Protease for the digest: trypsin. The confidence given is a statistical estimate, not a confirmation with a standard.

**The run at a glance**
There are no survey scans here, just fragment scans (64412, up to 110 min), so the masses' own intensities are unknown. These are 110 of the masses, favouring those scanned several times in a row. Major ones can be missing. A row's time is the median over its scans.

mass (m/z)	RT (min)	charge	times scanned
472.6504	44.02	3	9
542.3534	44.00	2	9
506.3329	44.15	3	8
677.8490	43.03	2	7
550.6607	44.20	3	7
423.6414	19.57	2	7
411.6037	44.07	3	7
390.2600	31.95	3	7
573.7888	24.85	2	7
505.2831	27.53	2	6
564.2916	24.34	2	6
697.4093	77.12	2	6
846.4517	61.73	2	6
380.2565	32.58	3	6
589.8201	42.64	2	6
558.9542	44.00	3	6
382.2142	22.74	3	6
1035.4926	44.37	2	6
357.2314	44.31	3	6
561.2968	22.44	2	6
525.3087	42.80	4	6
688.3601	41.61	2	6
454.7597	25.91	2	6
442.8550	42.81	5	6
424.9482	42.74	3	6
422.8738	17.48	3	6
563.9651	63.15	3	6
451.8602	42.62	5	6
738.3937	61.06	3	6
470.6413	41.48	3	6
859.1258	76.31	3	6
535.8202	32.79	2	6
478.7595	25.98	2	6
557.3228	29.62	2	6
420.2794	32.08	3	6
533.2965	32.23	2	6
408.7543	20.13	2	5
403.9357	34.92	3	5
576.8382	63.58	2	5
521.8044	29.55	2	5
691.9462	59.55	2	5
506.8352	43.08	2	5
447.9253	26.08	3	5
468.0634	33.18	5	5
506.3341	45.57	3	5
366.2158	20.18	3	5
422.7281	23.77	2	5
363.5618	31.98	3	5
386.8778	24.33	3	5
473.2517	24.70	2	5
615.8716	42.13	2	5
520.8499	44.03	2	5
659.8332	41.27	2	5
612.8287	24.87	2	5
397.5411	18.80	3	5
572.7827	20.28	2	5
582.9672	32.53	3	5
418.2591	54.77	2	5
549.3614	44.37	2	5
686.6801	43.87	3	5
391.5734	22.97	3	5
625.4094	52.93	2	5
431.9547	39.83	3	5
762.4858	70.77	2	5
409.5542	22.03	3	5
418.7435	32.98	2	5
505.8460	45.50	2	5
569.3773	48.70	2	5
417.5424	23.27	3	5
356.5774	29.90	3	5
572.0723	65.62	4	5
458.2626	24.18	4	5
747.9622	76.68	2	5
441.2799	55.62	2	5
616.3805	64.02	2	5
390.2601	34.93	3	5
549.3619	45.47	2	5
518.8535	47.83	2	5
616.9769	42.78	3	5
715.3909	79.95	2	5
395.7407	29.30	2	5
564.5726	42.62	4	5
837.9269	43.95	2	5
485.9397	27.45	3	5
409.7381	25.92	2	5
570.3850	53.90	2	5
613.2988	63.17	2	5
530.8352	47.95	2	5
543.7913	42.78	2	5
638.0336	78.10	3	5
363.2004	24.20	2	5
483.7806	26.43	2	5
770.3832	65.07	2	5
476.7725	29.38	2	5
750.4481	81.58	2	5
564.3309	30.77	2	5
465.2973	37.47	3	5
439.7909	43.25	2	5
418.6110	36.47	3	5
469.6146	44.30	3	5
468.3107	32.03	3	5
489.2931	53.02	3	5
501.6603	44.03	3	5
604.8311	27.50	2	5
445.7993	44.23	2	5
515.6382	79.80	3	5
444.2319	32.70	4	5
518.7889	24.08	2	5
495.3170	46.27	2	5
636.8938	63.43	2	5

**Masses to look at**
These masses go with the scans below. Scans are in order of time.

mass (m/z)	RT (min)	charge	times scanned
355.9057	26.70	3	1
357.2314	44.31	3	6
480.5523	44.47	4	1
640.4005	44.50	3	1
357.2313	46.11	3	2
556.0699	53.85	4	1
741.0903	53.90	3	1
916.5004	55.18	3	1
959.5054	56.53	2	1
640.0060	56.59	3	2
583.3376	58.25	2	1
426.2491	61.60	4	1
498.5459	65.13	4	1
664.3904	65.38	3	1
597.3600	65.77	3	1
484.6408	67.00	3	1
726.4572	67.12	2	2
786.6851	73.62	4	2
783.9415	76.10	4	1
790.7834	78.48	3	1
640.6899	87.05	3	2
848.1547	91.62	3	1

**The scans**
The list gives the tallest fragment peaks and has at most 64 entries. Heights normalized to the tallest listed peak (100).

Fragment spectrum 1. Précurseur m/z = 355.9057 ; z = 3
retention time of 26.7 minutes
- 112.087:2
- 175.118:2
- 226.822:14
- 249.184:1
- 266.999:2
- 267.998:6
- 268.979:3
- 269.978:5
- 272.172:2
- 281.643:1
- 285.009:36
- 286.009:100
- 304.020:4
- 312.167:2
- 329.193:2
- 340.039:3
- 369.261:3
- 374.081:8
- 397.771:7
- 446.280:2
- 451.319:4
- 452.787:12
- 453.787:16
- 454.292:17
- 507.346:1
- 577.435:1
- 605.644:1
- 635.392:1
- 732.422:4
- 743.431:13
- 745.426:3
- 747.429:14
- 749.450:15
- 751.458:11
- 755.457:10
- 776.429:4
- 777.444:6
Ranked matches: not identified

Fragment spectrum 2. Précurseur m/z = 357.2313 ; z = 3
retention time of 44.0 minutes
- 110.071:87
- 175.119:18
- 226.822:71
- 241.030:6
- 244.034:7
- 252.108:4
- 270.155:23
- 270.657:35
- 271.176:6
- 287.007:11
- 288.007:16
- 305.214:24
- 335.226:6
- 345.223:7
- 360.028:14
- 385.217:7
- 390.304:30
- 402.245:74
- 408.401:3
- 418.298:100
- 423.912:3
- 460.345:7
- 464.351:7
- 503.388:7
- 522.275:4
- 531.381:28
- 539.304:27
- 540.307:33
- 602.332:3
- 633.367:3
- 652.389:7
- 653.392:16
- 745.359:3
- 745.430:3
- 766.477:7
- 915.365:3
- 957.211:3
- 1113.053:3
Ranked matches:
- [TMTpro]-LIHGGIR	50%
- [TMTpro]-LIHGGLR	50%
Peaks accounted for, assuming the first:
- 110.071:87 = imm(H)
- 175.119:18 = y1
- 226.822:71 = ?
- 241.030:6 = ?
- 244.034:7 = ?
- 252.108:4 = int(HGG)
- 270.155:23 = y5²⁺
- 270.657:35 = ?
- 271.176:6 = y2-NH3
- 287.007:11 = ?
- 288.007:16 = ?
- 305.214:24 = cleaved tag
- 335.226:6 = ?
- 345.223:7 = y3
- 360.028:14 = ?
- 385.217:7 = y4-NH3
- 390.304:30 = a1
- 402.245:74 = y4
- 408.401:3 = ?
- 418.298:100 = b1
- 423.912:3 = ?
- 460.345:7 = ?
- 464.351:7 = ?
- 503.388:7 = a2
- 522.275:4 = y5-NH3
- 531.381:28 = b2
- 539.304:27 = y5
- 540.307:33 = ?
- 602.332:3 = ?
- 633.367:3 = ?
- 652.389:7 = y6
- 653.392:16 = ?
- 745.359:3 = ?
- 745.430:3 = ?
- 766.477:7 = ?
- 915.365:3 = ?
- 957.211:3 = ?
- 1113.053:3 = ?

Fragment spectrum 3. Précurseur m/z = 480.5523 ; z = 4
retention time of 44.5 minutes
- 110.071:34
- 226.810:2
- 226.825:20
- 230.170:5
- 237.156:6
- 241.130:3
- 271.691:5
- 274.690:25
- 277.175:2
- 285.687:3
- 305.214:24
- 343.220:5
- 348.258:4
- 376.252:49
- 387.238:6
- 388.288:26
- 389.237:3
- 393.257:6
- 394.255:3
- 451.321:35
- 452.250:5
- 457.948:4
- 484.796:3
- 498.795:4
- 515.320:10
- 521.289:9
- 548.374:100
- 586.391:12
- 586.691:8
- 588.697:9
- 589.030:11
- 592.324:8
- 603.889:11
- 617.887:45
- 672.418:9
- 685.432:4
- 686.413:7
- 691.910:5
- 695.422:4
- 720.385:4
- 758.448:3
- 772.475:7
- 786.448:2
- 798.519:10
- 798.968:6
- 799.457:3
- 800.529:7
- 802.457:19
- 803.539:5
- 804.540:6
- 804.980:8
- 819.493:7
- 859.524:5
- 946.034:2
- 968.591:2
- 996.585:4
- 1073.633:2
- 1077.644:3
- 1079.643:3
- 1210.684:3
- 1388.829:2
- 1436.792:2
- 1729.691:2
Ranked matches:
- [TMTpro]-APLTDK[TMTpro]HPK[TMTpro]	99%
Peaks accounted for:
- 110.071:34 = imm(H)
- 226.810:2 = ?
- 226.825:20 = ?
- 230.170:5 = ?
- 237.156:6 = ?
- 241.130:3 = ?
- 271.691:5 = ?
- 274.690:25 = y2²⁺
- 277.175:2 = ?
- 285.687:3 = ?
- 305.214:24 = cleaved tag
- 343.220:5 = y3²⁺
- 348.258:4 = a1
- 376.252:49 = b1
- 387.238:6 = ?
- 388.288:26 = ?
- 389.237:3 = ?
- 393.257:6 = ?
- 394.255:3 = ?
- 451.321:35 = y1
- 452.250:5 = ?
- 457.948:4 = b7³⁺
- 484.796:3 = ?
- 498.795:4 = ?
- 515.320:10 = y8³⁺
- 521.289:9 = ?
- 548.374:100 = y2
- 586.391:12 = b3
- 586.691:8 = ?
- 588.697:9 = ?
- 589.030:11 = ?
- 592.324:8 = ?
- 603.889:11 = ?
- 617.887:45 = b6²⁺
- 672.418:9 = ?
- 685.432:4 = y3
- 686.413:7 = b7²⁺
- 691.910:5 = ?
- 695.422:4 = ?
- 720.385:4 = ?
- 758.448:3 = ?
- 772.475:7 = y8²⁺
- 786.448:2 = int(TDK[TMTpro]H)
- 798.519:10 = ?
- 798.968:6 = ?
- 799.457:3 = ?
- 800.529:7 = ?
- 802.457:19 = b5
- 803.539:5 = ?
- 804.540:6 = ?
- 804.980:8 = ?
- 819.493:7 = ?
- 859.524:5 = int(PLTDK[TMTpro])
- 946.034:2 = ?
- 968.591:2 = ?
- 996.585:4 = int(PLTDK[TMTpro]H)
- 1073.633:2 = ?
- 1077.644:3 = ?
- 1079.643:3 = ?
- 1210.684:3 = ?
- 1388.829:2 = ?
- 1436.792:2 = ?
- 1729.691:2 = ?

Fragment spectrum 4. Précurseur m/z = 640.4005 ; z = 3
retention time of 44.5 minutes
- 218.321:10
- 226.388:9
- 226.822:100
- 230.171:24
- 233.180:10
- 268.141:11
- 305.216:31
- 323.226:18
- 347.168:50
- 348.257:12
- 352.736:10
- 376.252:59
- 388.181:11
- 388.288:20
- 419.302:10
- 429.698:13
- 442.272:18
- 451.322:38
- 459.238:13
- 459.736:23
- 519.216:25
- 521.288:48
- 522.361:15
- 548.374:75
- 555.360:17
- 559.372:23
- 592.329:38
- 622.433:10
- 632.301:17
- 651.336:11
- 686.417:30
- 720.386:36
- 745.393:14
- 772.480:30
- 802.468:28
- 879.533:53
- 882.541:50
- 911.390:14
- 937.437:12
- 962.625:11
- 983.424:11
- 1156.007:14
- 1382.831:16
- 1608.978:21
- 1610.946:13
Same neutral mass as scan 3, at another charge and at about the same time. The peaks in common include that scan's b1, b5, b7²⁺, y1, y2 and y8²⁺.
Ranked matches:
- [TMTpro]-APLTDK[TMTpro]HPK[TMTpro]	95%
Peaks accounted for:
- 218.321:10 = ?
- 226.388:9 = ?
- 226.822:100 = ?
- 230.171:24 = ?
- 233.180:10 = ?
- 268.141:11 = ?
- 305.216:31 = cleaved tag
- 323.226:18 = ?
- 347.168:50 = ?
- 348.257:12 = a1
- 352.736:10 = ?
- 376.252:59 = b1
- 388.181:11 = ?
- 388.288:20 = ?
- 419.302:10 = ?
- 429.698:13 = ?
- 442.272:18 = ?
- 451.322:38 = y1
- 459.238:13 = ?
- 459.736:23 = ?
- 519.216:25 = ?
- 521.288:48 = ?
- 522.361:15 = ?
- 548.374:75 = y2
- 555.360:17 = ?
- 559.372:23 = y4²⁺
- 592.329:38 = ?
- 622.433:10 = ?
- 632.301:17 = ?
- 651.336:11 = ?
- 686.417:30 = b7²⁺
- 720.386:36 = ?
- 745.393:14 = ?
- 772.480:30 = y8²⁺
- 802.468:28 = b5
- 879.533:53 = ?
- 882.541:50 = ?
- 911.390:14 = ?
- 937.437:12 = ?
- 962.625:11 = ?
- 983.424:11 = ?
- 1156.007:14 = ?
- 1382.831:16 = ?
- 1608.978:21 = ?
- 1610.946:13 = ?

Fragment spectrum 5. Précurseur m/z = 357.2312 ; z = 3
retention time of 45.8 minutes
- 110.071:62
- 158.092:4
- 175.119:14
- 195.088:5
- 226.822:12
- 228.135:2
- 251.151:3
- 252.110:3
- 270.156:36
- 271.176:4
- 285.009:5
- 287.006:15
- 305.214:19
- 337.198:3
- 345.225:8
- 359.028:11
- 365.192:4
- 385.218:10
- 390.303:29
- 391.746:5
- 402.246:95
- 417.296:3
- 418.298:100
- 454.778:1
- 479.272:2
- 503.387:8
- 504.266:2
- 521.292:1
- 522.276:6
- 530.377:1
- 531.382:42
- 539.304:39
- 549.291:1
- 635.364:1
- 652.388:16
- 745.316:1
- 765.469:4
Ranked matches:
- [TMTpro]-LIHGGIR	50%
- [TMTpro]-LIHGGLR	50%
Peaks accounted for, assuming the first:
- 110.071:62 = imm(H)
- 158.092:4 = y1-NH3
- 175.119:14 = y1
- 195.088:5 = int(HG)
- 226.822:12 = ?
- 228.135:2 = int(GGI)
- 251.151:3 = int(IH)
- 252.110:3 = int(HGG)
- 270.156:36 = y5²⁺
- 271.176:4 = y2-NH3
- 285.009:5 = ?
- 287.006:15 = ?
- 305.214:19 = cleaved tag
- 337.198:3 = ?
- 345.225:8 = y3
- 359.028:11 = ?
- 365.192:4 = int(IHGG)
- 385.218:10 = y4-NH3
- 390.303:29 = a1
- 391.746:5 = b5²⁺
- 402.246:95 = y4
- 417.296:3 = ?
- 418.298:100 = b1
- 454.778:1 = ?
- 479.272:2 = ?
- 503.387:8 = a2
- 504.266:2 = ?
- 521.292:1 = ?
- 522.276:6 = y5-NH3
- 530.377:1 = ?
- 531.382:42 = b2
- 539.304:39 = y5
- 549.291:1 = ?
- 635.364:1 = y6-NH3
- 652.388:16 = y6
- 745.316:1 = ?
- 765.469:4 = ?

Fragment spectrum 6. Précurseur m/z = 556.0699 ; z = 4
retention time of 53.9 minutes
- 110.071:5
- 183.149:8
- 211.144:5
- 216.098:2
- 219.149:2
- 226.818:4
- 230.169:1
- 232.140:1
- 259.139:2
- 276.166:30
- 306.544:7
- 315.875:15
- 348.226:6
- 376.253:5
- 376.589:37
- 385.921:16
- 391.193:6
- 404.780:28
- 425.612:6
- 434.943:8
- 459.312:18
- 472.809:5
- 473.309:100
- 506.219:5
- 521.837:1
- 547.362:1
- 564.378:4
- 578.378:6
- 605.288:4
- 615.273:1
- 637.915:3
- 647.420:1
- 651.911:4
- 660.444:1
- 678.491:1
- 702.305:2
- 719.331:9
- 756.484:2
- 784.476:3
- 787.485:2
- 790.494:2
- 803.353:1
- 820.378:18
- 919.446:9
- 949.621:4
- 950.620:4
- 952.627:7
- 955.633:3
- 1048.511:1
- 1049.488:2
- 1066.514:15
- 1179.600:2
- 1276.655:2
Ranked matches:
- [TMTpro]-AK[TMTpro]HPLFVTNVDDTR	99%
Peaks accounted for:
- 110.071:5 = imm(H)
- 183.149:8 = int(PL-CO)
- 211.144:5 = int(PL)
- 216.098:2 = int(TN)
- 219.149:2 = ?
- 226.818:4 = ?
- 230.169:1 = ?
- 232.140:1 = ?
- 259.139:2 = y2-NH3
- 276.166:30 = y2
- 306.544:7 = ?
- 315.875:15 = b3³⁺
- 348.226:6 = b4³⁺
- 376.253:5 = b1
- 376.589:37 = ?
- 385.921:16 = b5³⁺
- 391.193:6 = y3
- 404.780:28 = b2²⁺
- 425.612:6 = ?
- 434.943:8 = b6³⁺
- 459.312:18 = ?
- 472.809:5 = ?
- 473.309:100 = b3²⁺
- 506.219:5 = y4
- 521.837:1 = b4²⁺
- 547.362:1 = ?
- 564.378:4 = ?
- 578.378:6 = b5²⁺
- 605.288:4 = y5
- 615.273:1 = ?
- 637.915:3 = ?
- 647.420:1 = ?
- 651.911:4 = b6²⁺
- 660.444:1 = ?
- 678.491:1 = ?
- 702.305:2 = y6-NH3
- 719.331:9 = y6
- 756.484:2 = ?
- 784.476:3 = ?
- 787.485:2 = ?
- 790.494:2 = ?
- 803.353:1 = y7-NH3
- 820.378:18 = y7
- 919.446:9 = y8
- 949.621:4 = ?
- 950.620:4 = ?
- 952.627:7 = ?
- 955.633:3 = ?
- 1048.511:1 = y9-H2O
- 1049.488:2 = y9-NH3
- 1066.514:15 = y9
- 1179.600:2 = y10
- 1276.655:2 = y11

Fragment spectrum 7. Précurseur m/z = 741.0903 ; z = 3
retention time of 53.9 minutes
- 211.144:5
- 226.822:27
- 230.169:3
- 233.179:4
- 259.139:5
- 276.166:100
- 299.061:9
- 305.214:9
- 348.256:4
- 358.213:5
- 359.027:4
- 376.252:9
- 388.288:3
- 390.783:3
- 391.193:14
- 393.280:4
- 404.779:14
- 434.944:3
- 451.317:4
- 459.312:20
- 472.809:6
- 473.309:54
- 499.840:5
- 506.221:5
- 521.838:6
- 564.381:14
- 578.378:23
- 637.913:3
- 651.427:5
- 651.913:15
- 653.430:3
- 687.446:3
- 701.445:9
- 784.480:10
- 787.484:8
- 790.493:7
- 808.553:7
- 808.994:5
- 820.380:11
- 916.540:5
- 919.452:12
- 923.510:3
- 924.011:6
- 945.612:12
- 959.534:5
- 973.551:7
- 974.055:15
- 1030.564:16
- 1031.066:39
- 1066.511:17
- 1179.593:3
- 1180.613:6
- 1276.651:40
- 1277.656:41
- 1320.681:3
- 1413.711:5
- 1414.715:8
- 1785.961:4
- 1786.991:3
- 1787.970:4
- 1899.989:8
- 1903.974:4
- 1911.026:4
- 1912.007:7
The same neutral mass as scan 6, at another charge and at about the same time. The peaks in common include scan 6's y2, y3, y4, y7, y8, y9, y10 and y11.
Ranked matches:
- [TMTpro]-AK[TMTpro]HPLFVTNVDDTR	99%
Peaks accounted for:
- 211.144:5 = int(PL)
- 226.822:27 = ?
- 230.169:3 = ?
- 233.179:4 = ?
- 259.139:5 = y2-NH3
- 276.166:100 = y2
- 299.061:9 = ?
- 305.214:9 = cleaved tag
- 348.256:4 = a1
- 358.213:5 = int(PLF)
- 359.027:4 = ?
- 376.252:9 = b1
- 388.288:3 = ?
- 390.783:3 = ?
- 391.193:14 = y3
- 393.280:4 = ?
- 404.779:14 = b2²⁺
- 434.944:3 = ?
- 451.317:4 = ?
- 459.312:20 = ?
- 472.809:6 = ?
- 473.309:54 = b3²⁺
- 499.840:5 = ?
- 506.221:5 = y4
- 521.838:6 = b4²⁺
- 564.381:14 = ?
- 578.378:23 = b5²⁺
- 637.913:3 = ?
- 651.427:5 = ?
- 651.913:15 = b6²⁺
- 653.430:3 = ?
- 687.446:3 = ?
- 701.445:9 = b7²⁺
- 784.480:10 = ?
- 787.484:8 = ?
- 790.493:7 = ?
- 808.553:7 = b2
- 808.994:5 = b9²⁺
- 820.380:11 = y7
- 916.540:5 = ?
- 919.452:12 = y8
- 923.510:3 = y13²⁺
- 924.011:6 = y13²⁺ isotope
- 945.612:12 = b3
- 959.534:5 = ?
- 973.551:7 = b12²⁺
- 974.055:15 = b12²⁺ isotope
- 1030.564:16 = ?
- 1031.066:39 = ?
- 1066.511:17 = y9
- 1179.593:3 = y10
- 1180.613:6 = ?
- 1276.651:40 = y11
- 1277.656:41 = y11 isotope
- 1320.681:3 = ?
- 1413.711:5 = y12
- 1414.715:8 = y12 isotope
- 1785.961:4 = ?
- 1786.991:3 = ?
- 1787.970:4 = ?
- 1899.989:8 = ?
- 1903.974:4 = ?
- 1911.026:4 = ?
- 1912.007:7 = ?

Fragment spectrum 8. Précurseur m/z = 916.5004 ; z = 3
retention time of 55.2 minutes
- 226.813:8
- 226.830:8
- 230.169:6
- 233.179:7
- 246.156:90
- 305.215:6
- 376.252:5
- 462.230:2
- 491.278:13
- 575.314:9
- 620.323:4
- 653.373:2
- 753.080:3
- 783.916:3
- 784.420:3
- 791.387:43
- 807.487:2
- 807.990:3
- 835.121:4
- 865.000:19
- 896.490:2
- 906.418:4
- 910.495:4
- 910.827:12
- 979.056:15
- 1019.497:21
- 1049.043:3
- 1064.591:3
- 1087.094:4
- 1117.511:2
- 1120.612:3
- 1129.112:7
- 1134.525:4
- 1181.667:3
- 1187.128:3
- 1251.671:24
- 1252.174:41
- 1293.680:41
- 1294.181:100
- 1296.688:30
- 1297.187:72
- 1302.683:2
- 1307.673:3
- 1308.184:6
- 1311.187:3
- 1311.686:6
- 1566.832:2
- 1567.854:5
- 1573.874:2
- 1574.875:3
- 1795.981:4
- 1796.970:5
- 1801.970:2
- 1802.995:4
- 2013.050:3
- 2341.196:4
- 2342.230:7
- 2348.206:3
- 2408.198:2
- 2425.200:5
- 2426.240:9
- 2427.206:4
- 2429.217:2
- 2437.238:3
Ranked matches:
- [TMTpro]-ADEK[TMTpro]EK[TMTpro]DIDSEITDAR	99%
Peaks accounted for:
- 226.813:8 = ?
- 226.830:8 = ?
- 230.169:6 = ?
- 233.179:7 = ?
- 246.156:90 = y2
- 305.215:6 = cleaved tag
- 376.252:5 = b1
- 462.230:2 = y4
- 491.278:13 = b2
- 575.314:9 = y5
- 620.323:4 = b3
- 653.373:2 = ?
- 753.080:3 = y14³⁺
- 783.916:3 = y11²⁺
- 784.420:3 = y11²⁺ isotope
- 791.387:43 = y7
- 807.487:2 = b6²⁺
- 807.990:3 = b6²⁺ isotope
- 835.121:4 = ?
- 865.000:19 = b7²⁺
- 896.490:2 = ?
- 906.418:4 = y8
- 910.495:4 = prec-H2O³⁺
- 910.827:12 = prec-NH3³⁺
- 979.056:15 = b9²⁺
- 1019.497:21 = y9
- 1049.043:3 = ?
- 1064.591:3 = y13²⁺
- 1087.094:4 = b11²⁺
- 1117.511:2 = y10-NH3
- 1120.612:3 = ?
- 1129.112:7 = y14²⁺
- 1134.525:4 = y10
- 1181.667:3 = b5
- 1187.128:3 = ?
- 1251.671:24 = b14²⁺
- 1252.174:41 = b14²⁺ isotope
- 1293.680:41 = ?
- 1294.181:100 = ?
- 1296.688:30 = ?
- 1297.187:72 = ?
- 1302.683:2 = ?
- 1307.673:3 = ?
- 1308.184:6 = ?
- 1311.187:3 = ?
- 1311.686:6 = ?
- 1566.832:2 = y11
- 1567.854:5 = ?
- 1573.874:2 = ?
- 1574.875:3 = ?
- 1795.981:4 = ?
- 1796.970:5 = ?
- 1801.970:2 = ?
- 1802.995:4 = ?
- 2013.050:3 = ?
- 2341.196:4 = ?
- 2342.230:7 = ?
- 2348.206:3 = ?
- 2408.198:2 = ?
- 2425.200:5 = ?
- 2426.240:9 = ?
- 2427.206:4 = ?
- 2429.217:2 = ?
- 2437.238:3 = ?

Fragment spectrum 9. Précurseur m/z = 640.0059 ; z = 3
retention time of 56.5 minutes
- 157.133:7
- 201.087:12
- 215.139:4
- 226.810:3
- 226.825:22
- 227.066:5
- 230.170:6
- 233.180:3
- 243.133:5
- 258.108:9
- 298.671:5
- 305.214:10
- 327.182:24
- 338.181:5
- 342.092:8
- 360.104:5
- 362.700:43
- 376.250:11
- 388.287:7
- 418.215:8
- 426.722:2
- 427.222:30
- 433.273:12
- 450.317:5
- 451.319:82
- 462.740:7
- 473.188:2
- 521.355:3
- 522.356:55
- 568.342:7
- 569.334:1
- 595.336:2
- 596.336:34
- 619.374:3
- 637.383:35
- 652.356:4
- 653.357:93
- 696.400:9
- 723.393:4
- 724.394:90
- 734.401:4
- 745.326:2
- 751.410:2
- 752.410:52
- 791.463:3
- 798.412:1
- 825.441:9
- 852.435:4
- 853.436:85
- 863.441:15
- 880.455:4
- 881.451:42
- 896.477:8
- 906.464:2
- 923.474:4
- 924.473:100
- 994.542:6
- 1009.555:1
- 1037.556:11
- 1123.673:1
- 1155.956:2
Ranked matches:
- [TMTpro]-AGYGAEAIEDDAK[TMTpro]	99%
Peaks accounted for:
- 157.133:7 = ?
- 201.087:12 = int(AE)
- 215.139:4 = int(IE-CO)
- 226.810:3 = ?
- 226.825:22 = ?
- 227.066:5 = ?
- 230.170:6 = ?
- 233.180:3 = ?
- 243.133:5 = int(IE)
- 258.108:9 = int(GAE)
- 298.671:5 = ?
- 305.214:10 = cleaved tag
- 327.182:24 = ?
- 338.181:5 = ?
- 342.092:8 = int(EDD-H2O)
- 360.104:5 = int(EDD)
- 362.700:43 = ?
- 376.250:11 = b1
- 388.287:7 = ?
- 418.215:8 = ?
- 426.722:2 = ?
- 427.222:30 = ?
- 433.273:12 = b2
- 450.317:5 = ?
- 451.319:82 = y1
- 462.740:7 = ?
- 473.188:2 = int(IEDD)
- 521.355:3 = ?
- 522.356:55 = y2
- 568.342:7 = a3
- 569.334:1 = ?
- 595.336:2 = ?
- 596.336:34 = b3
- 619.374:3 = y3-H2O
- 637.383:35 = y3
- 652.356:4 = ?
- 653.357:93 = b4
- 696.400:9 = a5
- 723.393:4 = ?
- 724.394:90 = b5
- 734.401:4 = y4-H2O
- 745.326:2 = ?
- 751.410:2 = ?
- 752.410:52 = y4
- 791.463:3 = ?
- 798.412:1 = ?
- 825.441:9 = a6
- 852.435:4 = ?
- 853.436:85 = b6
- 863.441:15 = y5-H2O
- 880.455:4 = ?
- 881.451:42 = y5
- 896.477:8 = a7
- 906.464:2 = b7-H2O
- 923.474:4 = ?
- 924.473:100 = b7
- 994.542:6 = y6
- 1009.555:1 = a8
- 1037.556:11 = b8
- 1123.673:1 = ?
- 1155.956:2 = ?

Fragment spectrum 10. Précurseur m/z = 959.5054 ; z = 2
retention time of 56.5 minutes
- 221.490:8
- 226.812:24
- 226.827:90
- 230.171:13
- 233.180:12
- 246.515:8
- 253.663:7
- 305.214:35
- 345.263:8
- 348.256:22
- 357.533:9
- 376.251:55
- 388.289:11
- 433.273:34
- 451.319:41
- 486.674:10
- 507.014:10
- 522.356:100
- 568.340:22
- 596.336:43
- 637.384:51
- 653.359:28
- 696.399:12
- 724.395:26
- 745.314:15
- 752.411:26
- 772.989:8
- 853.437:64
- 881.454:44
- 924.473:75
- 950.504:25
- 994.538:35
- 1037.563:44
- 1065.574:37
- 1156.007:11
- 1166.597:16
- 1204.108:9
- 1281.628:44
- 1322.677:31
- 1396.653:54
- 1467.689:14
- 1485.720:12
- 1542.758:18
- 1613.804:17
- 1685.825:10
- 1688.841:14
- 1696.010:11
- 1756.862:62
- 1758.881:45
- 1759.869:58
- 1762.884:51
The same neutral mass as scan 9, at another charge and at about the same time. Recurring here: that scan's b7, b8, y1, y2, y3, y4, y5 and y6.
Ranked matches:
- [TMTpro]-AGYGAEAIEDDAK[TMTpro]	99%
Peaks accounted for:
- 221.490:8 = ?
- 226.812:24 = ?
- 226.827:90 = ?
- 230.171:13 = ?
- 233.180:12 = ?
- 246.515:8 = ?
- 253.663:7 = ?
- 305.214:35 = cleaved tag
- 345.263:8 = ?
- 348.256:22 = a1
- 357.533:9 = ?
- 376.251:55 = b1
- 388.289:11 = ?
- 433.273:34 = b2
- 451.319:41 = y1
- 486.674:10 = ?
- 507.014:10 = ?
- 522.356:100 = y2
- 568.340:22 = a3
- 596.336:43 = b3
- 637.384:51 = y3
- 653.359:28 = b4
- 696.399:12 = a5
- 724.395:26 = b5
- 745.314:15 = ?
- 752.411:26 = y4
- 772.989:8 = ?
- 853.437:64 = b6
- 881.454:44 = y5
- 924.473:75 = b7
- 950.504:25 = prec-H2O²⁺
- 994.538:35 = y6
- 1037.563:44 = b8
- 1065.574:37 = y7
- 1156.007:11 = ?
- 1166.597:16 = b9
- 1204.108:9 = ?
- 1281.628:44 = b10
- 1322.677:31 = y10
- 1396.653:54 = b11
- 1467.689:14 = b12
- 1485.720:12 = ?
- 1542.758:18 = y12
- 1613.804:17 = ?
- 1685.825:10 = ?
- 1688.841:14 = ?
- 1696.010:11 = ?
- 1756.862:62 = ?
- 1758.881:45 = ?
- 1759.869:58 = ?
- 1762.884:51 = ?

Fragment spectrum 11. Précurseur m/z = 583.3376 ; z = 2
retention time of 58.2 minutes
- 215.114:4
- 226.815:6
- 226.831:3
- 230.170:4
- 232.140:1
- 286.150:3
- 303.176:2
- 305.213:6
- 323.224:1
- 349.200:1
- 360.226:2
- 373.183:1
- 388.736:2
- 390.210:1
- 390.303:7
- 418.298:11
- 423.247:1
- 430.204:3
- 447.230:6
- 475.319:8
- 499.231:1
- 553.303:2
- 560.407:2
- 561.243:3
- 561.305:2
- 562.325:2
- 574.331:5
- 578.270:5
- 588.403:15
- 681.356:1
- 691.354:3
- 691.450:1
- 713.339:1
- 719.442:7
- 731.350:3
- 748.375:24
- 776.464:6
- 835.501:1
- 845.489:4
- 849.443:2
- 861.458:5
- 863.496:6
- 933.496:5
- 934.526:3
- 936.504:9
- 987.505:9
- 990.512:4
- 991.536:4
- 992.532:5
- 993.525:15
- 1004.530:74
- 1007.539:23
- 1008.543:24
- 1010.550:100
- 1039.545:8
Ranked matches:
- [TMTpro]-IGLMGSAGR	99%
Peaks accounted for:
- 215.114:4 = y2-NH3
- 226.815:6 = ?
- 226.831:3 = ?
- 230.170:4 = ?
- 232.140:1 = y2
- 286.150:3 = y3-NH3
- 303.176:2 = y3
- 305.213:6 = cleaved tag
- 323.224:1 = ?
- 349.200:1 = ?
- 360.226:2 = ?
- 373.183:1 = y4-NH3
- 388.736:2 = ?
- 390.210:1 = y4
- 390.303:7 = a1
- 418.298:11 = b1
- 423.247:1 = ?
- 430.204:3 = y5-NH3
- 447.230:6 = y5
- 475.319:8 = b2
- 499.231:1 = ?
- 553.303:2 = ?
- 560.407:2 = a3
- 561.243:3 = y6-NH3
- 561.305:2 = ?
- 562.325:2 = ?
- 574.331:5 = prec-H2O²⁺
- 578.270:5 = y6
- 588.403:15 = b3
- 681.356:1 = ?
- 691.354:3 = y7
- 691.450:1 = a4
- 713.339:1 = ?
- 719.442:7 = b4
- 731.350:3 = y8-NH3
- 748.375:24 = y8
- 776.464:6 = b5
- 835.501:1 = a6
- 845.489:4 = b6-H2O
- 849.443:2 = ?
- 861.458:5 = ?
- 863.496:6 = b6
- 933.496:5 = ?
- 934.526:3 = b7
- 936.504:9 = ?
- 987.505:9 = ?
- 990.512:4 = ?
- 991.536:4 = ?
- 992.532:5 = ?
- 993.525:15 = ?
- 1004.530:74 = ?
- 1007.539:23 = ?
- 1008.543:24 = ?
- 1010.550:100 = ?
- 1039.545:8 = ?

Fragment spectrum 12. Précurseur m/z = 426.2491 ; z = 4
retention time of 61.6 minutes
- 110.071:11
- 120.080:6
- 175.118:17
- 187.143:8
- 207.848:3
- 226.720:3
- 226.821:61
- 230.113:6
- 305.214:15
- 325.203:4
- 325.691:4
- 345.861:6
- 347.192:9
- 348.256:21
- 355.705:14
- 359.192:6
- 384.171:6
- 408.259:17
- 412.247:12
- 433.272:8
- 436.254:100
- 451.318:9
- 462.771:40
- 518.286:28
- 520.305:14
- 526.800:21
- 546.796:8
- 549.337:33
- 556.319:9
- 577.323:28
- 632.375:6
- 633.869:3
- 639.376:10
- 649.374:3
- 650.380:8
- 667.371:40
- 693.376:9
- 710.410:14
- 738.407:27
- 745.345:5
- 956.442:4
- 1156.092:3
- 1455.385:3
Ranked matches:
- [TMTpro]-MITQTLHELRR	99%
Peaks accounted for:
- 110.071:11 = imm(H)
- 120.080:6 = ?
- 175.118:17 = y1
- 187.143:8 = ?
- 207.848:3 = ?
- 226.720:3 = ?
- 226.821:61 = ?
- 230.113:6 = int(TQ)
- 305.214:15 = cleaved tag
- 325.203:4 = ?
- 325.691:4 = ?
- 345.861:6 = ?
- 347.192:9 = y5-NH3²⁺
- 348.256:21 = ?
- 355.705:14 = y5²⁺
- 359.192:6 = ?
- 384.171:6 = ?
- 408.259:17 = a1
- 412.247:12 = y6²⁺
- 433.272:8 = ?
- 436.254:100 = b1
- 451.318:9 = ?
- 462.771:40 = y7²⁺
- 518.286:28 = y8-NH3²⁺
- 520.305:14 = ?
- 526.800:21 = y8²⁺
- 546.796:8 = ?
- 549.337:33 = b2
- 556.319:9 = y4-NH3
- 577.323:28 = y9²⁺
- 632.375:6 = b3-H2O
- 633.869:3 = y10²⁺
- 639.376:10 = ?
- 649.374:3 = ?
- 650.380:8 = b3
- 667.371:40 = ?
- 693.376:9 = y5-NH3
- 710.410:14 = y5
- 738.407:27 = ?
- 745.345:5 = ?
- 956.442:4 = ?
- 1156.092:3 = ?
- 1455.385:3 = ?

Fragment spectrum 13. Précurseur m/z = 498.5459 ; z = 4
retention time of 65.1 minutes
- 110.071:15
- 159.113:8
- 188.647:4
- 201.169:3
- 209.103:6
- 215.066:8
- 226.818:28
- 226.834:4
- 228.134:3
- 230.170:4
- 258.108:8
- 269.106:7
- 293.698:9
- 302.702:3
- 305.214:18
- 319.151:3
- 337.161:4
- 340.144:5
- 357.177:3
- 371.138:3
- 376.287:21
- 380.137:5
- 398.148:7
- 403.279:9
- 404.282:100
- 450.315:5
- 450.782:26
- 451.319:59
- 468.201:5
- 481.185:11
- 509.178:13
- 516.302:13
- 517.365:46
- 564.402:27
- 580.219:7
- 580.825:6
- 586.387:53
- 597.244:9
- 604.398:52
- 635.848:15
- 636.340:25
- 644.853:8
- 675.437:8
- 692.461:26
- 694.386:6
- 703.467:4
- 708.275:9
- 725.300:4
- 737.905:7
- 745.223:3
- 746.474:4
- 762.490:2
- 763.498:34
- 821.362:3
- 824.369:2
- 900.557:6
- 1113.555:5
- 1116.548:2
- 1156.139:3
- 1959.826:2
Ranked matches:
- [TMTpro]-VISVQEMHAQIK[TMTpro]	99%
Peaks accounted for:
- 110.071:15 = imm(H)
- 159.113:8 = ?
- 188.647:4 = ?
- 201.169:3 = ?
- 209.103:6 = int(HA)
- 215.066:8 = ?
- 226.818:28 = ?
- 226.834:4 = ?
- 228.134:3 = int(VQ)
- 230.170:4 = ?
- 258.108:8 = int(QE)
- 269.106:7 = int(MH)
- 293.698:9 = ?
- 302.702:3 = ?
- 305.214:18 = cleaved tag
- 319.151:3 = ?
- 337.161:4 = int(HAQ)
- 340.144:5 = int(MHA)
- 357.177:3 = int(VQE)
- 371.138:3 = ?
- 376.287:21 = a1
- 380.137:5 = int(EMH-H2O)
- 398.148:7 = int(EMH)
- 403.279:9 = ?
- 404.282:100 = b1
- 450.315:5 = ?
- 450.782:26 = y5²⁺
- 451.319:59 = y1
- 468.201:5 = int(MHAQ)
- 481.185:11 = ?
- 509.178:13 = ?
- 516.302:13 = y6²⁺
- 517.365:46 = b2
- 564.402:27 = y2
- 580.219:7 = ?
- 580.825:6 = y7²⁺
- 586.387:53 = b3-H2O
- 597.244:9 = ?
- 604.398:52 = b3
- 635.848:15 = y8-H2O²⁺
- 636.340:25 = y8-NH3²⁺
- 644.853:8 = y8²⁺
- 675.437:8 = y3-NH3
- 692.461:26 = y3
- 694.386:6 = y9²⁺
- 703.467:4 = b4
- 708.275:9 = ?
- 725.300:4 = ?
- 737.905:7 = y10²⁺
- 745.223:3 = ?
- 746.474:4 = y4-NH3
- 762.490:2 = ?
- 763.498:34 = y4
- 821.362:3 = ?
- 824.369:2 = ?
- 900.557:6 = y5
- 1113.555:5 = ?
- 1116.548:2 = ?
- 1156.139:3 = ?
- 1959.826:2 = ?

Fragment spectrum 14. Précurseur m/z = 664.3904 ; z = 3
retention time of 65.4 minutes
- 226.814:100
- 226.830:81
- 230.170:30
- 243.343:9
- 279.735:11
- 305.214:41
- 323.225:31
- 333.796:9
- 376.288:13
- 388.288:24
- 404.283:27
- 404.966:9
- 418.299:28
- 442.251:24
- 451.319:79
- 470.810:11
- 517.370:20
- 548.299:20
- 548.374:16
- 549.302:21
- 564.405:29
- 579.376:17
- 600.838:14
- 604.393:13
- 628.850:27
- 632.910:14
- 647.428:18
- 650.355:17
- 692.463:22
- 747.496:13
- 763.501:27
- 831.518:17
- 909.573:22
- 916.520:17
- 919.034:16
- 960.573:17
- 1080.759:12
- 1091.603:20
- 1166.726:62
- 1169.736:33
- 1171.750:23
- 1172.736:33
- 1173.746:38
Same neutral mass as scan 13, at another charge and at about the same time. Shared peaks include that scan's b1, b2, b3, y1, y2, y3 and y4.
Ranked matches:
- [TMTpro]-VISVQEMHAQIK[TMTpro]	99%
Peaks accounted for:
- 226.814:100 = ?
- 226.830:81 = ?
- 230.170:30 = ?
- 243.343:9 = ?
- 279.735:11 = ?
- 305.214:41 = cleaved tag
- 323.225:31 = ?
- 333.796:9 = ?
- 376.288:13 = a1
- 388.288:24 = ?
- 404.283:27 = b1
- 404.966:9 = ?
- 418.299:28 = ?
- 442.251:24 = ?
- 451.319:79 = y1
- 470.810:11 = ?
- 517.370:20 = b2
- 548.299:20 = ?
- 548.374:16 = ?
- 549.302:21 = ?
- 564.405:29 = y2
- 579.376:17 = ?
- 600.838:14 = ?
- 604.393:13 = b3
- 628.850:27 = ?
- 632.910:14 = ?
- 647.428:18 = ?
- 650.355:17 = b9²⁺
- 692.463:22 = y3
- 747.496:13 = ?
- 763.501:27 = y4
- 831.518:17 = b5
- 909.573:22 = ?
- 916.520:17 = ?
- 919.034:16 = ?
- 960.573:17 = b6
- 1080.759:12 = ?
- 1091.603:20 = b7
- 1166.726:62 = ?
- 1169.736:33 = ?
- 1171.750:23 = ?
- 1172.736:33 = ?
- 1173.746:38 = ?

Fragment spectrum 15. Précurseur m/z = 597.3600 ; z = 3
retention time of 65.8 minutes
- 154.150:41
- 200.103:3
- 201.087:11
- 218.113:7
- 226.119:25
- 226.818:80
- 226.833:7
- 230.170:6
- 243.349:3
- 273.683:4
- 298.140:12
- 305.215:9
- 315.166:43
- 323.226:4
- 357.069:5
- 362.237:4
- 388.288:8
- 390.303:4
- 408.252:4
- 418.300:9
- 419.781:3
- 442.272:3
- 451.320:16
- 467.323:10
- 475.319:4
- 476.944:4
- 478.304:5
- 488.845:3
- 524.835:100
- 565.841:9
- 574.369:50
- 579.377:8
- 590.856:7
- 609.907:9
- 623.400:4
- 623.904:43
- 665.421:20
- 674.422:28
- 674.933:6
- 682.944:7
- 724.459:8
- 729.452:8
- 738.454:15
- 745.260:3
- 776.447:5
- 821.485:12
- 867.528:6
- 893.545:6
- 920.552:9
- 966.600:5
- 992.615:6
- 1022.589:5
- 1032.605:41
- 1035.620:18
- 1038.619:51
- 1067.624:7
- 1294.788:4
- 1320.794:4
Ranked matches: no reliable match

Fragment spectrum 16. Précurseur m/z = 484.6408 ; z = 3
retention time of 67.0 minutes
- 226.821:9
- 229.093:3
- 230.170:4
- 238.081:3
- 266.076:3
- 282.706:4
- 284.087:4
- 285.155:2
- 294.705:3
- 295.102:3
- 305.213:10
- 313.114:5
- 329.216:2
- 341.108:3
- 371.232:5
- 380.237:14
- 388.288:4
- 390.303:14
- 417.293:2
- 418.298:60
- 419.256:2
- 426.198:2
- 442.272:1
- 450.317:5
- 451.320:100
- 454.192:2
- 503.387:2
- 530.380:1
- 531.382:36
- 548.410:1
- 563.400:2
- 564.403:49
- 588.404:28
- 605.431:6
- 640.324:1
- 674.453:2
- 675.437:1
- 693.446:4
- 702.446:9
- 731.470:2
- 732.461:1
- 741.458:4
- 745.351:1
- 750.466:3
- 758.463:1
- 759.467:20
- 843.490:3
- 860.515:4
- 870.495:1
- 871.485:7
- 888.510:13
Ranked matches:
- [TMTpro]-ILGNGELK[TMTpro]	99%
Peaks accounted for:
- 226.821:9 = ?
- 229.093:3 = int(GNG)
- 230.170:4 = ?
- 238.081:3 = ?
- 266.076:3 = ?
- 282.706:4 = y2²⁺
- 284.087:4 = ?
- 285.155:2 = int(LGN)
- 294.705:3 = ?
- 295.102:3 = ?
- 305.213:10 = cleaved tag
- 313.114:5 = ?
- 329.216:2 = ?
- 341.108:3 = ?
- 371.232:5 = ?
- 380.237:14 = ?
- 388.288:4 = ?
- 390.303:14 = a1
- 417.293:2 = ?
- 418.298:60 = b1
- 419.256:2 = ?
- 426.198:2 = ?
- 442.272:1 = ?
- 450.317:5 = ?
- 451.320:100 = y1
- 454.192:2 = ?
- 503.387:2 = a2
- 530.380:1 = ?
- 531.382:36 = b2
- 548.410:1 = ?
- 563.400:2 = ?
- 564.403:49 = y2
- 588.404:28 = b3
- 605.431:6 = ?
- 640.324:1 = ?
- 674.453:2 = a4
- 675.437:1 = y3-H2O
- 693.446:4 = y3
- 702.446:9 = b4
- 731.470:2 = a5
- 732.461:1 = y4-H2O
- 741.458:4 = b5-H2O
- 745.351:1 = ?
- 750.466:3 = y4
- 758.463:1 = ?
- 759.467:20 = b5
- 843.490:3 = ?
- 860.515:4 = a6
- 870.495:1 = b6-H2O
- 871.485:7 = b6-NH3
- 888.510:13 = b6

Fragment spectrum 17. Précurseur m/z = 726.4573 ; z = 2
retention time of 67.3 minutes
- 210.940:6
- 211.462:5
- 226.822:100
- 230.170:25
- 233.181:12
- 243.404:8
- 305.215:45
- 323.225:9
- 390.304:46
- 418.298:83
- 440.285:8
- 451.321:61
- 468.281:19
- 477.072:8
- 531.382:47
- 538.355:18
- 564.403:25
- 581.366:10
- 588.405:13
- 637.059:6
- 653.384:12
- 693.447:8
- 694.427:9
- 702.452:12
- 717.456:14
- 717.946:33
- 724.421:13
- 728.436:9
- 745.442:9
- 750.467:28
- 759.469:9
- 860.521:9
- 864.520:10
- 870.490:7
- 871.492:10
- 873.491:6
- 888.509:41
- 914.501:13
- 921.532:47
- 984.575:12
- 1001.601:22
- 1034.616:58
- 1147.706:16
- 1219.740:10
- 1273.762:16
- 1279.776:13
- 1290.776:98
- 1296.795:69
Same neutral mass as scan 16, in a different charge state and at about the same time. The peaks in common include that scan's b3, b4, b5, b6, y1, y2, y3 and y4.
Ranked matches:
- [TMTpro]-ILGNGELK[TMTpro]	99%
Peaks accounted for:
- 210.940:6 = ?
- 211.462:5 = ?
- 226.822:100 = ?
- 230.170:25 = ?
- 233.181:12 = ?
- 243.404:8 = ?
- 305.215:45 = cleaved tag
- 323.225:9 = ?
- 390.304:46 = a1
- 418.298:83 = b1
- 440.285:8 = ?
- 451.321:61 = y1
- 468.281:19 = ?
- 477.072:8 = ?
- 531.382:47 = b2
- 538.355:18 = ?
- 564.403:25 = y2
- 581.366:10 = ?
- 588.405:13 = b3
- 637.059:6 = ?
- 653.384:12 = ?
- 693.447:8 = y3
- 694.427:9 = ?
- 702.452:12 = b4
- 717.456:14 = prec-H2O²⁺
- 717.946:33 = prec-NH3²⁺
- 724.421:13 = ?
- 728.436:9 = ?
- 745.442:9 = ?
- 750.467:28 = y4
- 759.469:9 = b5
- 860.521:9 = a6
- 864.520:10 = y5
- 870.490:7 = ?
- 871.492:10 = b6-NH3
- 873.491:6 = ?
- 888.509:41 = b6
- 914.501:13 = ?
- 921.532:47 = y6
- 984.575:12 = b7-NH3
- 1001.601:22 = b7
- 1034.616:58 = y7
- 1147.706:16 = ?
- 1219.740:10 = ?
- 1273.762:16 = ?
- 1279.776:13 = ?
- 1290.776:98 = ?
- 1296.795:69 = ?

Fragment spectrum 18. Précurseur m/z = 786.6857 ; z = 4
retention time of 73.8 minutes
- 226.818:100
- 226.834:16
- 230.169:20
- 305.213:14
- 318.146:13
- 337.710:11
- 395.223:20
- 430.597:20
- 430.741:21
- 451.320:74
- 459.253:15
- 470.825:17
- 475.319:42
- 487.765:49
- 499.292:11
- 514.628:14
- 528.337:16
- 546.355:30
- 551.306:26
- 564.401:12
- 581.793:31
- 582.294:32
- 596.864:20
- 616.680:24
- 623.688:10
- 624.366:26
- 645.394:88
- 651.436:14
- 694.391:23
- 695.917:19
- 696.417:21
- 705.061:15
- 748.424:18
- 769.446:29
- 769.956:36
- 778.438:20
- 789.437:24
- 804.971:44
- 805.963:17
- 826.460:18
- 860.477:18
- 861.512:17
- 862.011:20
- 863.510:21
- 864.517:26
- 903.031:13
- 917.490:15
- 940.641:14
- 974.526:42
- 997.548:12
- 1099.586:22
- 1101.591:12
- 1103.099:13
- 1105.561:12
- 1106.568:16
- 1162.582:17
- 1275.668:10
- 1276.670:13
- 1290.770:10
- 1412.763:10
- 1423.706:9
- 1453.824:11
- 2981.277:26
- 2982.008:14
Ranked matches:
- [TMTpro]-GIAQDAGGMGLM[Oxidation]IAFTPHDGK[TMTpro]K[TMTpro]	99%
Peaks accounted for:
- 226.818:100 = ?
- 226.834:16 = ?
- 230.169:20 = ?
- 305.213:14 = cleaved tag
- 318.146:13 = int(GLM[Oxidation])
- 337.710:11 = ?
- 395.223:20 = ?
- 430.597:20 = y6³⁺
- 430.741:21 = ?
- 451.320:74 = y1
- 459.253:15 = ?
- 470.825:17 = y3²⁺
- 475.319:42 = b2
- 487.765:49 = ?
- 499.292:11 = ?
- 514.628:14 = ?
- 528.337:16 = y4²⁺
- 546.355:30 = b3
- 551.306:26 = ?
- 564.401:12 = ?
- 581.793:31 = ?
- 582.294:32 = ?
- 596.864:20 = y5²⁺
- 616.680:24 = ?
- 623.688:10 = y11³⁺
- 624.366:26 = ?
- 645.394:88 = y6²⁺
- 651.436:14 = ?
- 694.391:23 = ?
- 695.917:19 = y7²⁺
- 696.417:21 = y7²⁺ isotope
- 705.061:15 = ?
- 748.424:18 = ?
- 769.446:29 = y8²⁺
- 769.956:36 = ?
- 778.438:20 = ?
- 789.437:24 = b5
- 804.971:44 = y9²⁺
- 805.963:17 = ?
- 826.460:18 = ?
- 860.477:18 = b6
- 861.512:17 = y10²⁺
- 862.011:20 = y10²⁺ isotope
- 863.510:21 = ?
- 864.517:26 = ?
- 903.031:13 = ?
- 917.490:15 = ?
- 940.641:14 = y3
- 974.526:42 = b8
- 997.548:12 = ?
- 1099.586:22 = ?
- 1101.591:12 = ?
- 1103.099:13 = ?
- 1105.561:12 = b9
- 1106.568:16 = b9 isotope
- 1162.582:17 = b10
- 1275.668:10 = b11
- 1276.670:13 = b11 isotope
- 1290.770:10 = ?
- 1412.763:10 = ?
- 1423.706:9 = ?
- 1453.824:11 = ?
- 2981.277:26 = ?
- 2982.008:14 = ?

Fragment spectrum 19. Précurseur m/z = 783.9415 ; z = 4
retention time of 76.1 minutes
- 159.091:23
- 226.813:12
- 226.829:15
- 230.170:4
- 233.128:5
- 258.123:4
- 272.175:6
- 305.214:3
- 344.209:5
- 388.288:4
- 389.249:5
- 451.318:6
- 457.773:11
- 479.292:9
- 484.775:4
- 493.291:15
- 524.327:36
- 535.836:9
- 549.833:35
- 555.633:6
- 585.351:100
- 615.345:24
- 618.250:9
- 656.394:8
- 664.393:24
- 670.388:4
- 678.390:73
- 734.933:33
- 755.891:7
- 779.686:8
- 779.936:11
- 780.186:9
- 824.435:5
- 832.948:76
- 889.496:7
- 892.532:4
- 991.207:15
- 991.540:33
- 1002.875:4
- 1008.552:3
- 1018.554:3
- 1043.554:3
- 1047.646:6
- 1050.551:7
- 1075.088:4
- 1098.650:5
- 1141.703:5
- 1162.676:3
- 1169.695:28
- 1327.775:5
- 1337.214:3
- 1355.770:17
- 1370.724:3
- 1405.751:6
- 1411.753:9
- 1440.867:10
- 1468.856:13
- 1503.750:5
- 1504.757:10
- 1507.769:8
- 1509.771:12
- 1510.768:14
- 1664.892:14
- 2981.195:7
Ranked matches:
- [TMTpro]-RPEVQALAWIPYNQDK[TMTpro]PETLR	99%
Peaks accounted for:
- 159.091:23 = imm(W)
- 226.813:12 = ?
- 226.829:15 = ?
- 230.170:4 = ?
- 233.128:5 = ?
- 258.123:4 = int(AW)
- 272.175:6 = ?
- 305.214:3 = cleaved tag
- 344.209:5 = b3²⁺
- 388.288:4 = ?
- 389.249:5 = y3
- 451.318:6 = ?
- 457.773:11 = b5²⁺
- 479.292:9 = ?
- 484.775:4 = b6-NH3²⁺
- 493.291:15 = b6²⁺
- 524.327:36 = y6²⁺
- 535.836:9 = ?
- 549.833:35 = b7²⁺
- 555.633:6 = y11³⁺
- 585.351:100 = b8²⁺
- 615.345:24 = y5
- 618.250:9 = int(PYNQD)
- 656.394:8 = ?
- 664.393:24 = ?
- 670.388:4 = b3-NH3
- 678.390:73 = b9²⁺
- 734.933:33 = b10²⁺
- 755.891:7 = ?
- 779.686:8 = prec-NH3⁴⁺
- 779.936:11 = prec-NH3⁴⁺ isotope
- 780.186:9 = prec-NH3⁴⁺ 2nd isotope
- 824.435:5 = y11-NH3²⁺
- 832.948:76 = y11²⁺
- 889.496:7 = y12²⁺
- 892.532:4 = ?
- 991.207:15 = ?
- 991.540:33 = ?
- 1002.875:4 = ?
- 1008.552:3 = ?
- 1018.554:3 = ?
- 1043.554:3 = b15²⁺
- 1047.646:6 = y6
- 1050.551:7 = int(PYNQDK[TMTpro])
- 1075.088:4 = ?
- 1098.650:5 = b7
- 1141.703:5 = a8
- 1162.676:3 = y7
- 1169.695:28 = b8
- 1327.775:5 = a9
- 1337.214:3 = ?
- 1355.770:17 = b9
- 1370.724:3 = ?
- 1405.751:6 = ?
- 1411.753:9 = ?
- 1440.867:10 = a10
- 1468.856:13 = b10
- 1503.750:5 = ?
- 1504.757:10 = ?
- 1507.769:8 = ?
- 1509.771:12 = ?
- 1510.768:14 = ?
- 1664.892:14 = y11
- 2981.195:7 = ?

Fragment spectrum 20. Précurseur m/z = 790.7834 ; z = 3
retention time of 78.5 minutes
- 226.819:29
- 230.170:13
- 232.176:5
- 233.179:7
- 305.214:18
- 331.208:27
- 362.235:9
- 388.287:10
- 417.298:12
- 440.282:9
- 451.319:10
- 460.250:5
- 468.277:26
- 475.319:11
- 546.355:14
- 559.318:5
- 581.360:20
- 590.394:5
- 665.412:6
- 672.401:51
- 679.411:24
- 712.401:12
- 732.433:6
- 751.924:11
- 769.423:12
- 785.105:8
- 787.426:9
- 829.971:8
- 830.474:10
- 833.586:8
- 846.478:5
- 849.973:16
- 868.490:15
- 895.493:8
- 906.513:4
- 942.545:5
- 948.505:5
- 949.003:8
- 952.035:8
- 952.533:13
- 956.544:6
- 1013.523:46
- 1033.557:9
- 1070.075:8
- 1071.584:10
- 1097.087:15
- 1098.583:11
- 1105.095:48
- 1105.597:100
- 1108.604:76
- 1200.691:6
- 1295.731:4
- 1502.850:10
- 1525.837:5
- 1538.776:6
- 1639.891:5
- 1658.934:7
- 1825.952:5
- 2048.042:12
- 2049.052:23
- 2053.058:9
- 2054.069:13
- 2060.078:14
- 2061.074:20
Ranked matches:
- [TMTpro]-YLMGVGK[TMTpro]PEDLVEGVR	99%
Peaks accounted for:
- 226.819:29 = ?
- 230.170:13 = ?
- 232.176:5 = ?
- 233.179:7 = ?
- 305.214:18 = cleaved tag
- 331.208:27 = y3
- 362.235:9 = ?
- 388.287:10 = ?
- 417.298:12 = ?
- 440.282:9 = a1
- 451.319:10 = ?
- 460.250:5 = y4
- 468.277:26 = b1
- 475.319:11 = ?
- 546.355:14 = ?
- 559.318:5 = y5
- 581.360:20 = b2
- 590.394:5 = ?
- 665.412:6 = ?
- 672.401:51 = y6
- 679.411:24 = b7²⁺
- 712.401:12 = b3
- 732.433:6 = ?
- 751.924:11 = y11²⁺
- 769.423:12 = b4
- 785.105:8 = prec-NH3³⁺
- 787.426:9 = y7
- 829.971:8 = y13²⁺
- 830.474:10 = y13²⁺ isotope
- 833.586:8 = ?
- 846.478:5 = ?
- 849.973:16 = b10²⁺
- 868.490:15 = b5
- 895.493:8 = y14²⁺
- 906.513:4 = b11²⁺
- 942.545:5 = ?
- 948.505:5 = ?
- 949.003:8 = ?
- 952.035:8 = y15²⁺
- 952.533:13 = y15²⁺ isotope
- 956.544:6 = ?
- 1013.523:46 = y9
- 1033.557:9 = ?
- 1070.075:8 = ?
- 1071.584:10 = ?
- 1097.087:15 = ?
- 1098.583:11 = ?
- 1105.095:48 = ?
- 1105.597:100 = ?
- 1108.604:76 = ?
- 1200.691:6 = ?
- 1295.731:4 = ?
- 1502.850:10 = y11
- 1525.837:5 = ?
- 1538.776:6 = ?
- 1639.891:5 = ?
- 1658.934:7 = y13
- 1825.952:5 = ?
- 2048.042:12 = ?
- 2049.052:23 = ?
- 2053.058:9 = ?
- 2054.069:13 = ?
- 2060.078:14 = ?
- 2061.074:20 = ?
Likely also present: [TMTpro]-GIAWNTQSEMDLLRK[TMTpro]/3 at m/z 790.77, with 451.319: y1; 475.319: b2; 546.355: b3; 732.433: b4; 833.586: y4; 846.478: b5; 1295.731: y8

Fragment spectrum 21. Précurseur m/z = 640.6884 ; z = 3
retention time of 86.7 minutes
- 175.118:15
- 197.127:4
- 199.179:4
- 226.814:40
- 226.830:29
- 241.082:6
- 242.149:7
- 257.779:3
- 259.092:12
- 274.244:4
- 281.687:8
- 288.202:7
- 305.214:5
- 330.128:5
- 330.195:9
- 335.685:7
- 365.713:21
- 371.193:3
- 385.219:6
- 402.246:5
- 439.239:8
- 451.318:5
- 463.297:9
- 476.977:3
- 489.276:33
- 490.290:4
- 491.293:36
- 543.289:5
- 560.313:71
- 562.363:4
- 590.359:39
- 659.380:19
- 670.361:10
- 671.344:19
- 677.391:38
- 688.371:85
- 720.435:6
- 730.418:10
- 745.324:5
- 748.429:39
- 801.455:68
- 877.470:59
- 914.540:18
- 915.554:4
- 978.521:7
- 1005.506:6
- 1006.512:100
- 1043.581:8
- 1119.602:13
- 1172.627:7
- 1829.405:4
Ranked matches:
- [TMTpro]-WVSAEEILQASNLR	99%
Peaks accounted for:
- 175.118:15 = y1
- 197.127:4 = ?
- 199.179:4 = ?
- 226.814:40 = ?
- 226.830:29 = ?
- 241.082:6 = int(EE-H2O)
- 242.149:7 = int(LQ)
- 257.779:3 = ?
- 259.092:12 = int(EE)
- 274.244:4 = ?
- 281.687:8 = ?
- 288.202:7 = y2
- 305.214:5 = cleaved tag
- 330.128:5 = int(AEE)
- 330.195:9 = ?
- 335.685:7 = y6-H2O²⁺
- 365.713:21 = ?
- 371.193:3 = ?
- 385.219:6 = y3-NH3
- 402.246:5 = y3
- 439.239:8 = ?
- 451.318:5 = ?
- 463.297:9 = a1
- 476.977:3 = ?
- 489.276:33 = y4
- 490.290:4 = ?
- 491.293:36 = b1
- 543.289:5 = y5-NH3
- 560.313:71 = y5
- 562.363:4 = a2
- 590.359:39 = b2
- 659.380:19 = b3-H2O
- 670.361:10 = y6-H2O
- 671.344:19 = y6-NH3
- 677.391:38 = b3
- 688.371:85 = y6
- 720.435:6 = a4
- 730.418:10 = b4-H2O
- 745.324:5 = ?
- 748.429:39 = b4
- 801.455:68 = y7
- 877.470:59 = b5
- 914.540:18 = y8
- 915.554:4 = ?
- 978.521:7 = a6
- 1005.506:6 = ?
- 1006.512:100 = b6
- 1043.581:8 = y9
- 1119.602:13 = b7
- 1172.627:7 = y10
- 1829.405:4 = ?

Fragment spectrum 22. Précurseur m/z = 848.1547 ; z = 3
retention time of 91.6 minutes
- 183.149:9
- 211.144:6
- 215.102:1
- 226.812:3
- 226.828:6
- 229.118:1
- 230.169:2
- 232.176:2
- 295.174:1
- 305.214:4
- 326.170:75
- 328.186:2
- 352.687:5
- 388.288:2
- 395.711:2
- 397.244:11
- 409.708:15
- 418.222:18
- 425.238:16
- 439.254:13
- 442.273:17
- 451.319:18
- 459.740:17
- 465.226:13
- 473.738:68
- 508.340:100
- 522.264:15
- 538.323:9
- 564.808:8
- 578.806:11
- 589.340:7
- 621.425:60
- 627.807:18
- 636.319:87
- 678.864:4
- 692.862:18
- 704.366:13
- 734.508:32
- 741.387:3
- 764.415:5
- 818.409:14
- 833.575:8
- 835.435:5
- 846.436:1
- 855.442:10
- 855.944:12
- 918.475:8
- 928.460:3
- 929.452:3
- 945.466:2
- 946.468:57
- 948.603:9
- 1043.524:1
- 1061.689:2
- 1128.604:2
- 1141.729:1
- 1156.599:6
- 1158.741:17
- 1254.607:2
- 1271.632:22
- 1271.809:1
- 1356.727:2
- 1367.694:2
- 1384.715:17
Ranked matches:
- [TMTpro]-HFDNQPIDLPLDVLLGK[TMTpro]	99%
Peaks accounted for:
- 183.149:9 = int(PI-CO)
- 211.144:6 = int(PI)
- 215.102:1 = int(DV)
- 226.812:3 = ?
- 226.828:6 = ?
- 229.118:1 = int(ID)
- 230.169:2 = ?
- 232.176:2 = ?
- 295.174:1 = b2²⁺
- 305.214:4 = cleaved tag
- 326.170:75 = int(PID)
- 328.186:2 = int(LDV)
- 352.687:5 = b3²⁺
- 388.288:2 = ?
- 395.711:2 = ?
- 397.244:11 = ?
- 409.708:15 = b4²⁺
- 418.222:18 = ?
- 425.238:16 = int(PLDV)
- 439.254:13 = int(PIDL)
- 442.273:17 = b1
- 451.319:18 = y1
- 459.740:17 = ?
- 465.226:13 = b5-NH3²⁺
- 473.738:68 = b5²⁺
- 508.340:100 = y2
- 522.264:15 = b6²⁺
- 538.323:9 = int(PLDVL)
- 564.808:8 = ?
- 578.806:11 = b7²⁺
- 589.340:7 = b2
- 621.425:60 = y3
- 627.807:18 = b8-NH3²⁺
- 636.319:87 = b8²⁺
- 678.864:4 = ?
- 692.862:18 = b9²⁺
- 704.366:13 = b3
- 734.508:32 = y4
- 741.387:3 = b10²⁺
- 764.415:5 = ?
- 818.409:14 = b4
- 833.575:8 = y5
- 835.435:5 = ?
- 846.436:1 = b12-H2O²⁺
- 855.442:10 = b12²⁺
- 855.944:12 = b12²⁺ isotope
- 918.475:8 = a5
- 928.460:3 = b5-H2O
- 929.452:3 = ?
- 945.466:2 = ?
- 946.468:57 = b5
- 948.603:9 = y6
- 1043.524:1 = b6
- 1061.689:2 = y7
- 1128.604:2 = a7
- 1141.729:1 = ?
- 1156.599:6 = b7
- 1158.741:17 = y8
- 1254.607:2 = b8-NH3
- 1271.632:22 = b8
- 1271.809:1 = ?
- 1356.727:2 = a9
- 1367.694:2 = b9-NH3
- 1384.715:17 = b9

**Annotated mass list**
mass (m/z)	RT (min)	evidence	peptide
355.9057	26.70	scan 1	unassigned
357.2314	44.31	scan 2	[TMTpro]-LIHGGIR (I or L uncertain)
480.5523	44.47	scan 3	[TMTpro]-APLTDK[TMTpro]HPK[TMTpro]
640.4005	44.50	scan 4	[TMTpro]-APLTDK[TMTpro]HPK[TMTpro]
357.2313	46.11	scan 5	[TMTpro]-LIHGGIR (I or L uncertain)
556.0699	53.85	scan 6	[TMTpro]-AK[TMTpro]HPLFVTNVDDTR
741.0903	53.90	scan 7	[TMTpro]-AK[TMTpro]HPLFVTNVDDTR
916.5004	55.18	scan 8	[TMTpro]-ADEK[TMTpro]EK[TMTpro]DIDSEITDAR
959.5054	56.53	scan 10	[TMTpro]-AGYGAEAIEDDAK[TMTpro]
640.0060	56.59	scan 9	[TMTpro]-AGYGAEAIEDDAK[TMTpro]
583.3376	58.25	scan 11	[TMTpro]-IGLMGSAGR
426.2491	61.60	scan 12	[TMTpro]-MITQTLHELRR
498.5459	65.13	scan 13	[TMTpro]-VISVQEMHAQIK[TMTpro]
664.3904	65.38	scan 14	[TMTpro]-VISVQEMHAQIK[TMTpro]
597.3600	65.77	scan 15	unassigned
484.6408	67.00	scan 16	[TMTpro]-ILGNGELK[TMTpro]
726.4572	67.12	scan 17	[TMTpro]-ILGNGELK[TMTpro]
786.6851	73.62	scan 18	[TMTpro]-GIAQDAGGMGLM[Oxidation]IAFTPHDGK[TMTpro]K[TMTpro]
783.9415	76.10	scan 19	[TMTpro]-RPEVQALAWIPYNQDK[TMTpro]PETLR
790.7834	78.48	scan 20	[TMTpro]-YLMGVGK[TMTpro]PEDLVEGVR
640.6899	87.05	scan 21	[TMTpro]-WVSAEEILQASNLR
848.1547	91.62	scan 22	[TMTpro]-HFDNQPIDLPLDVLLGK[TMTpro]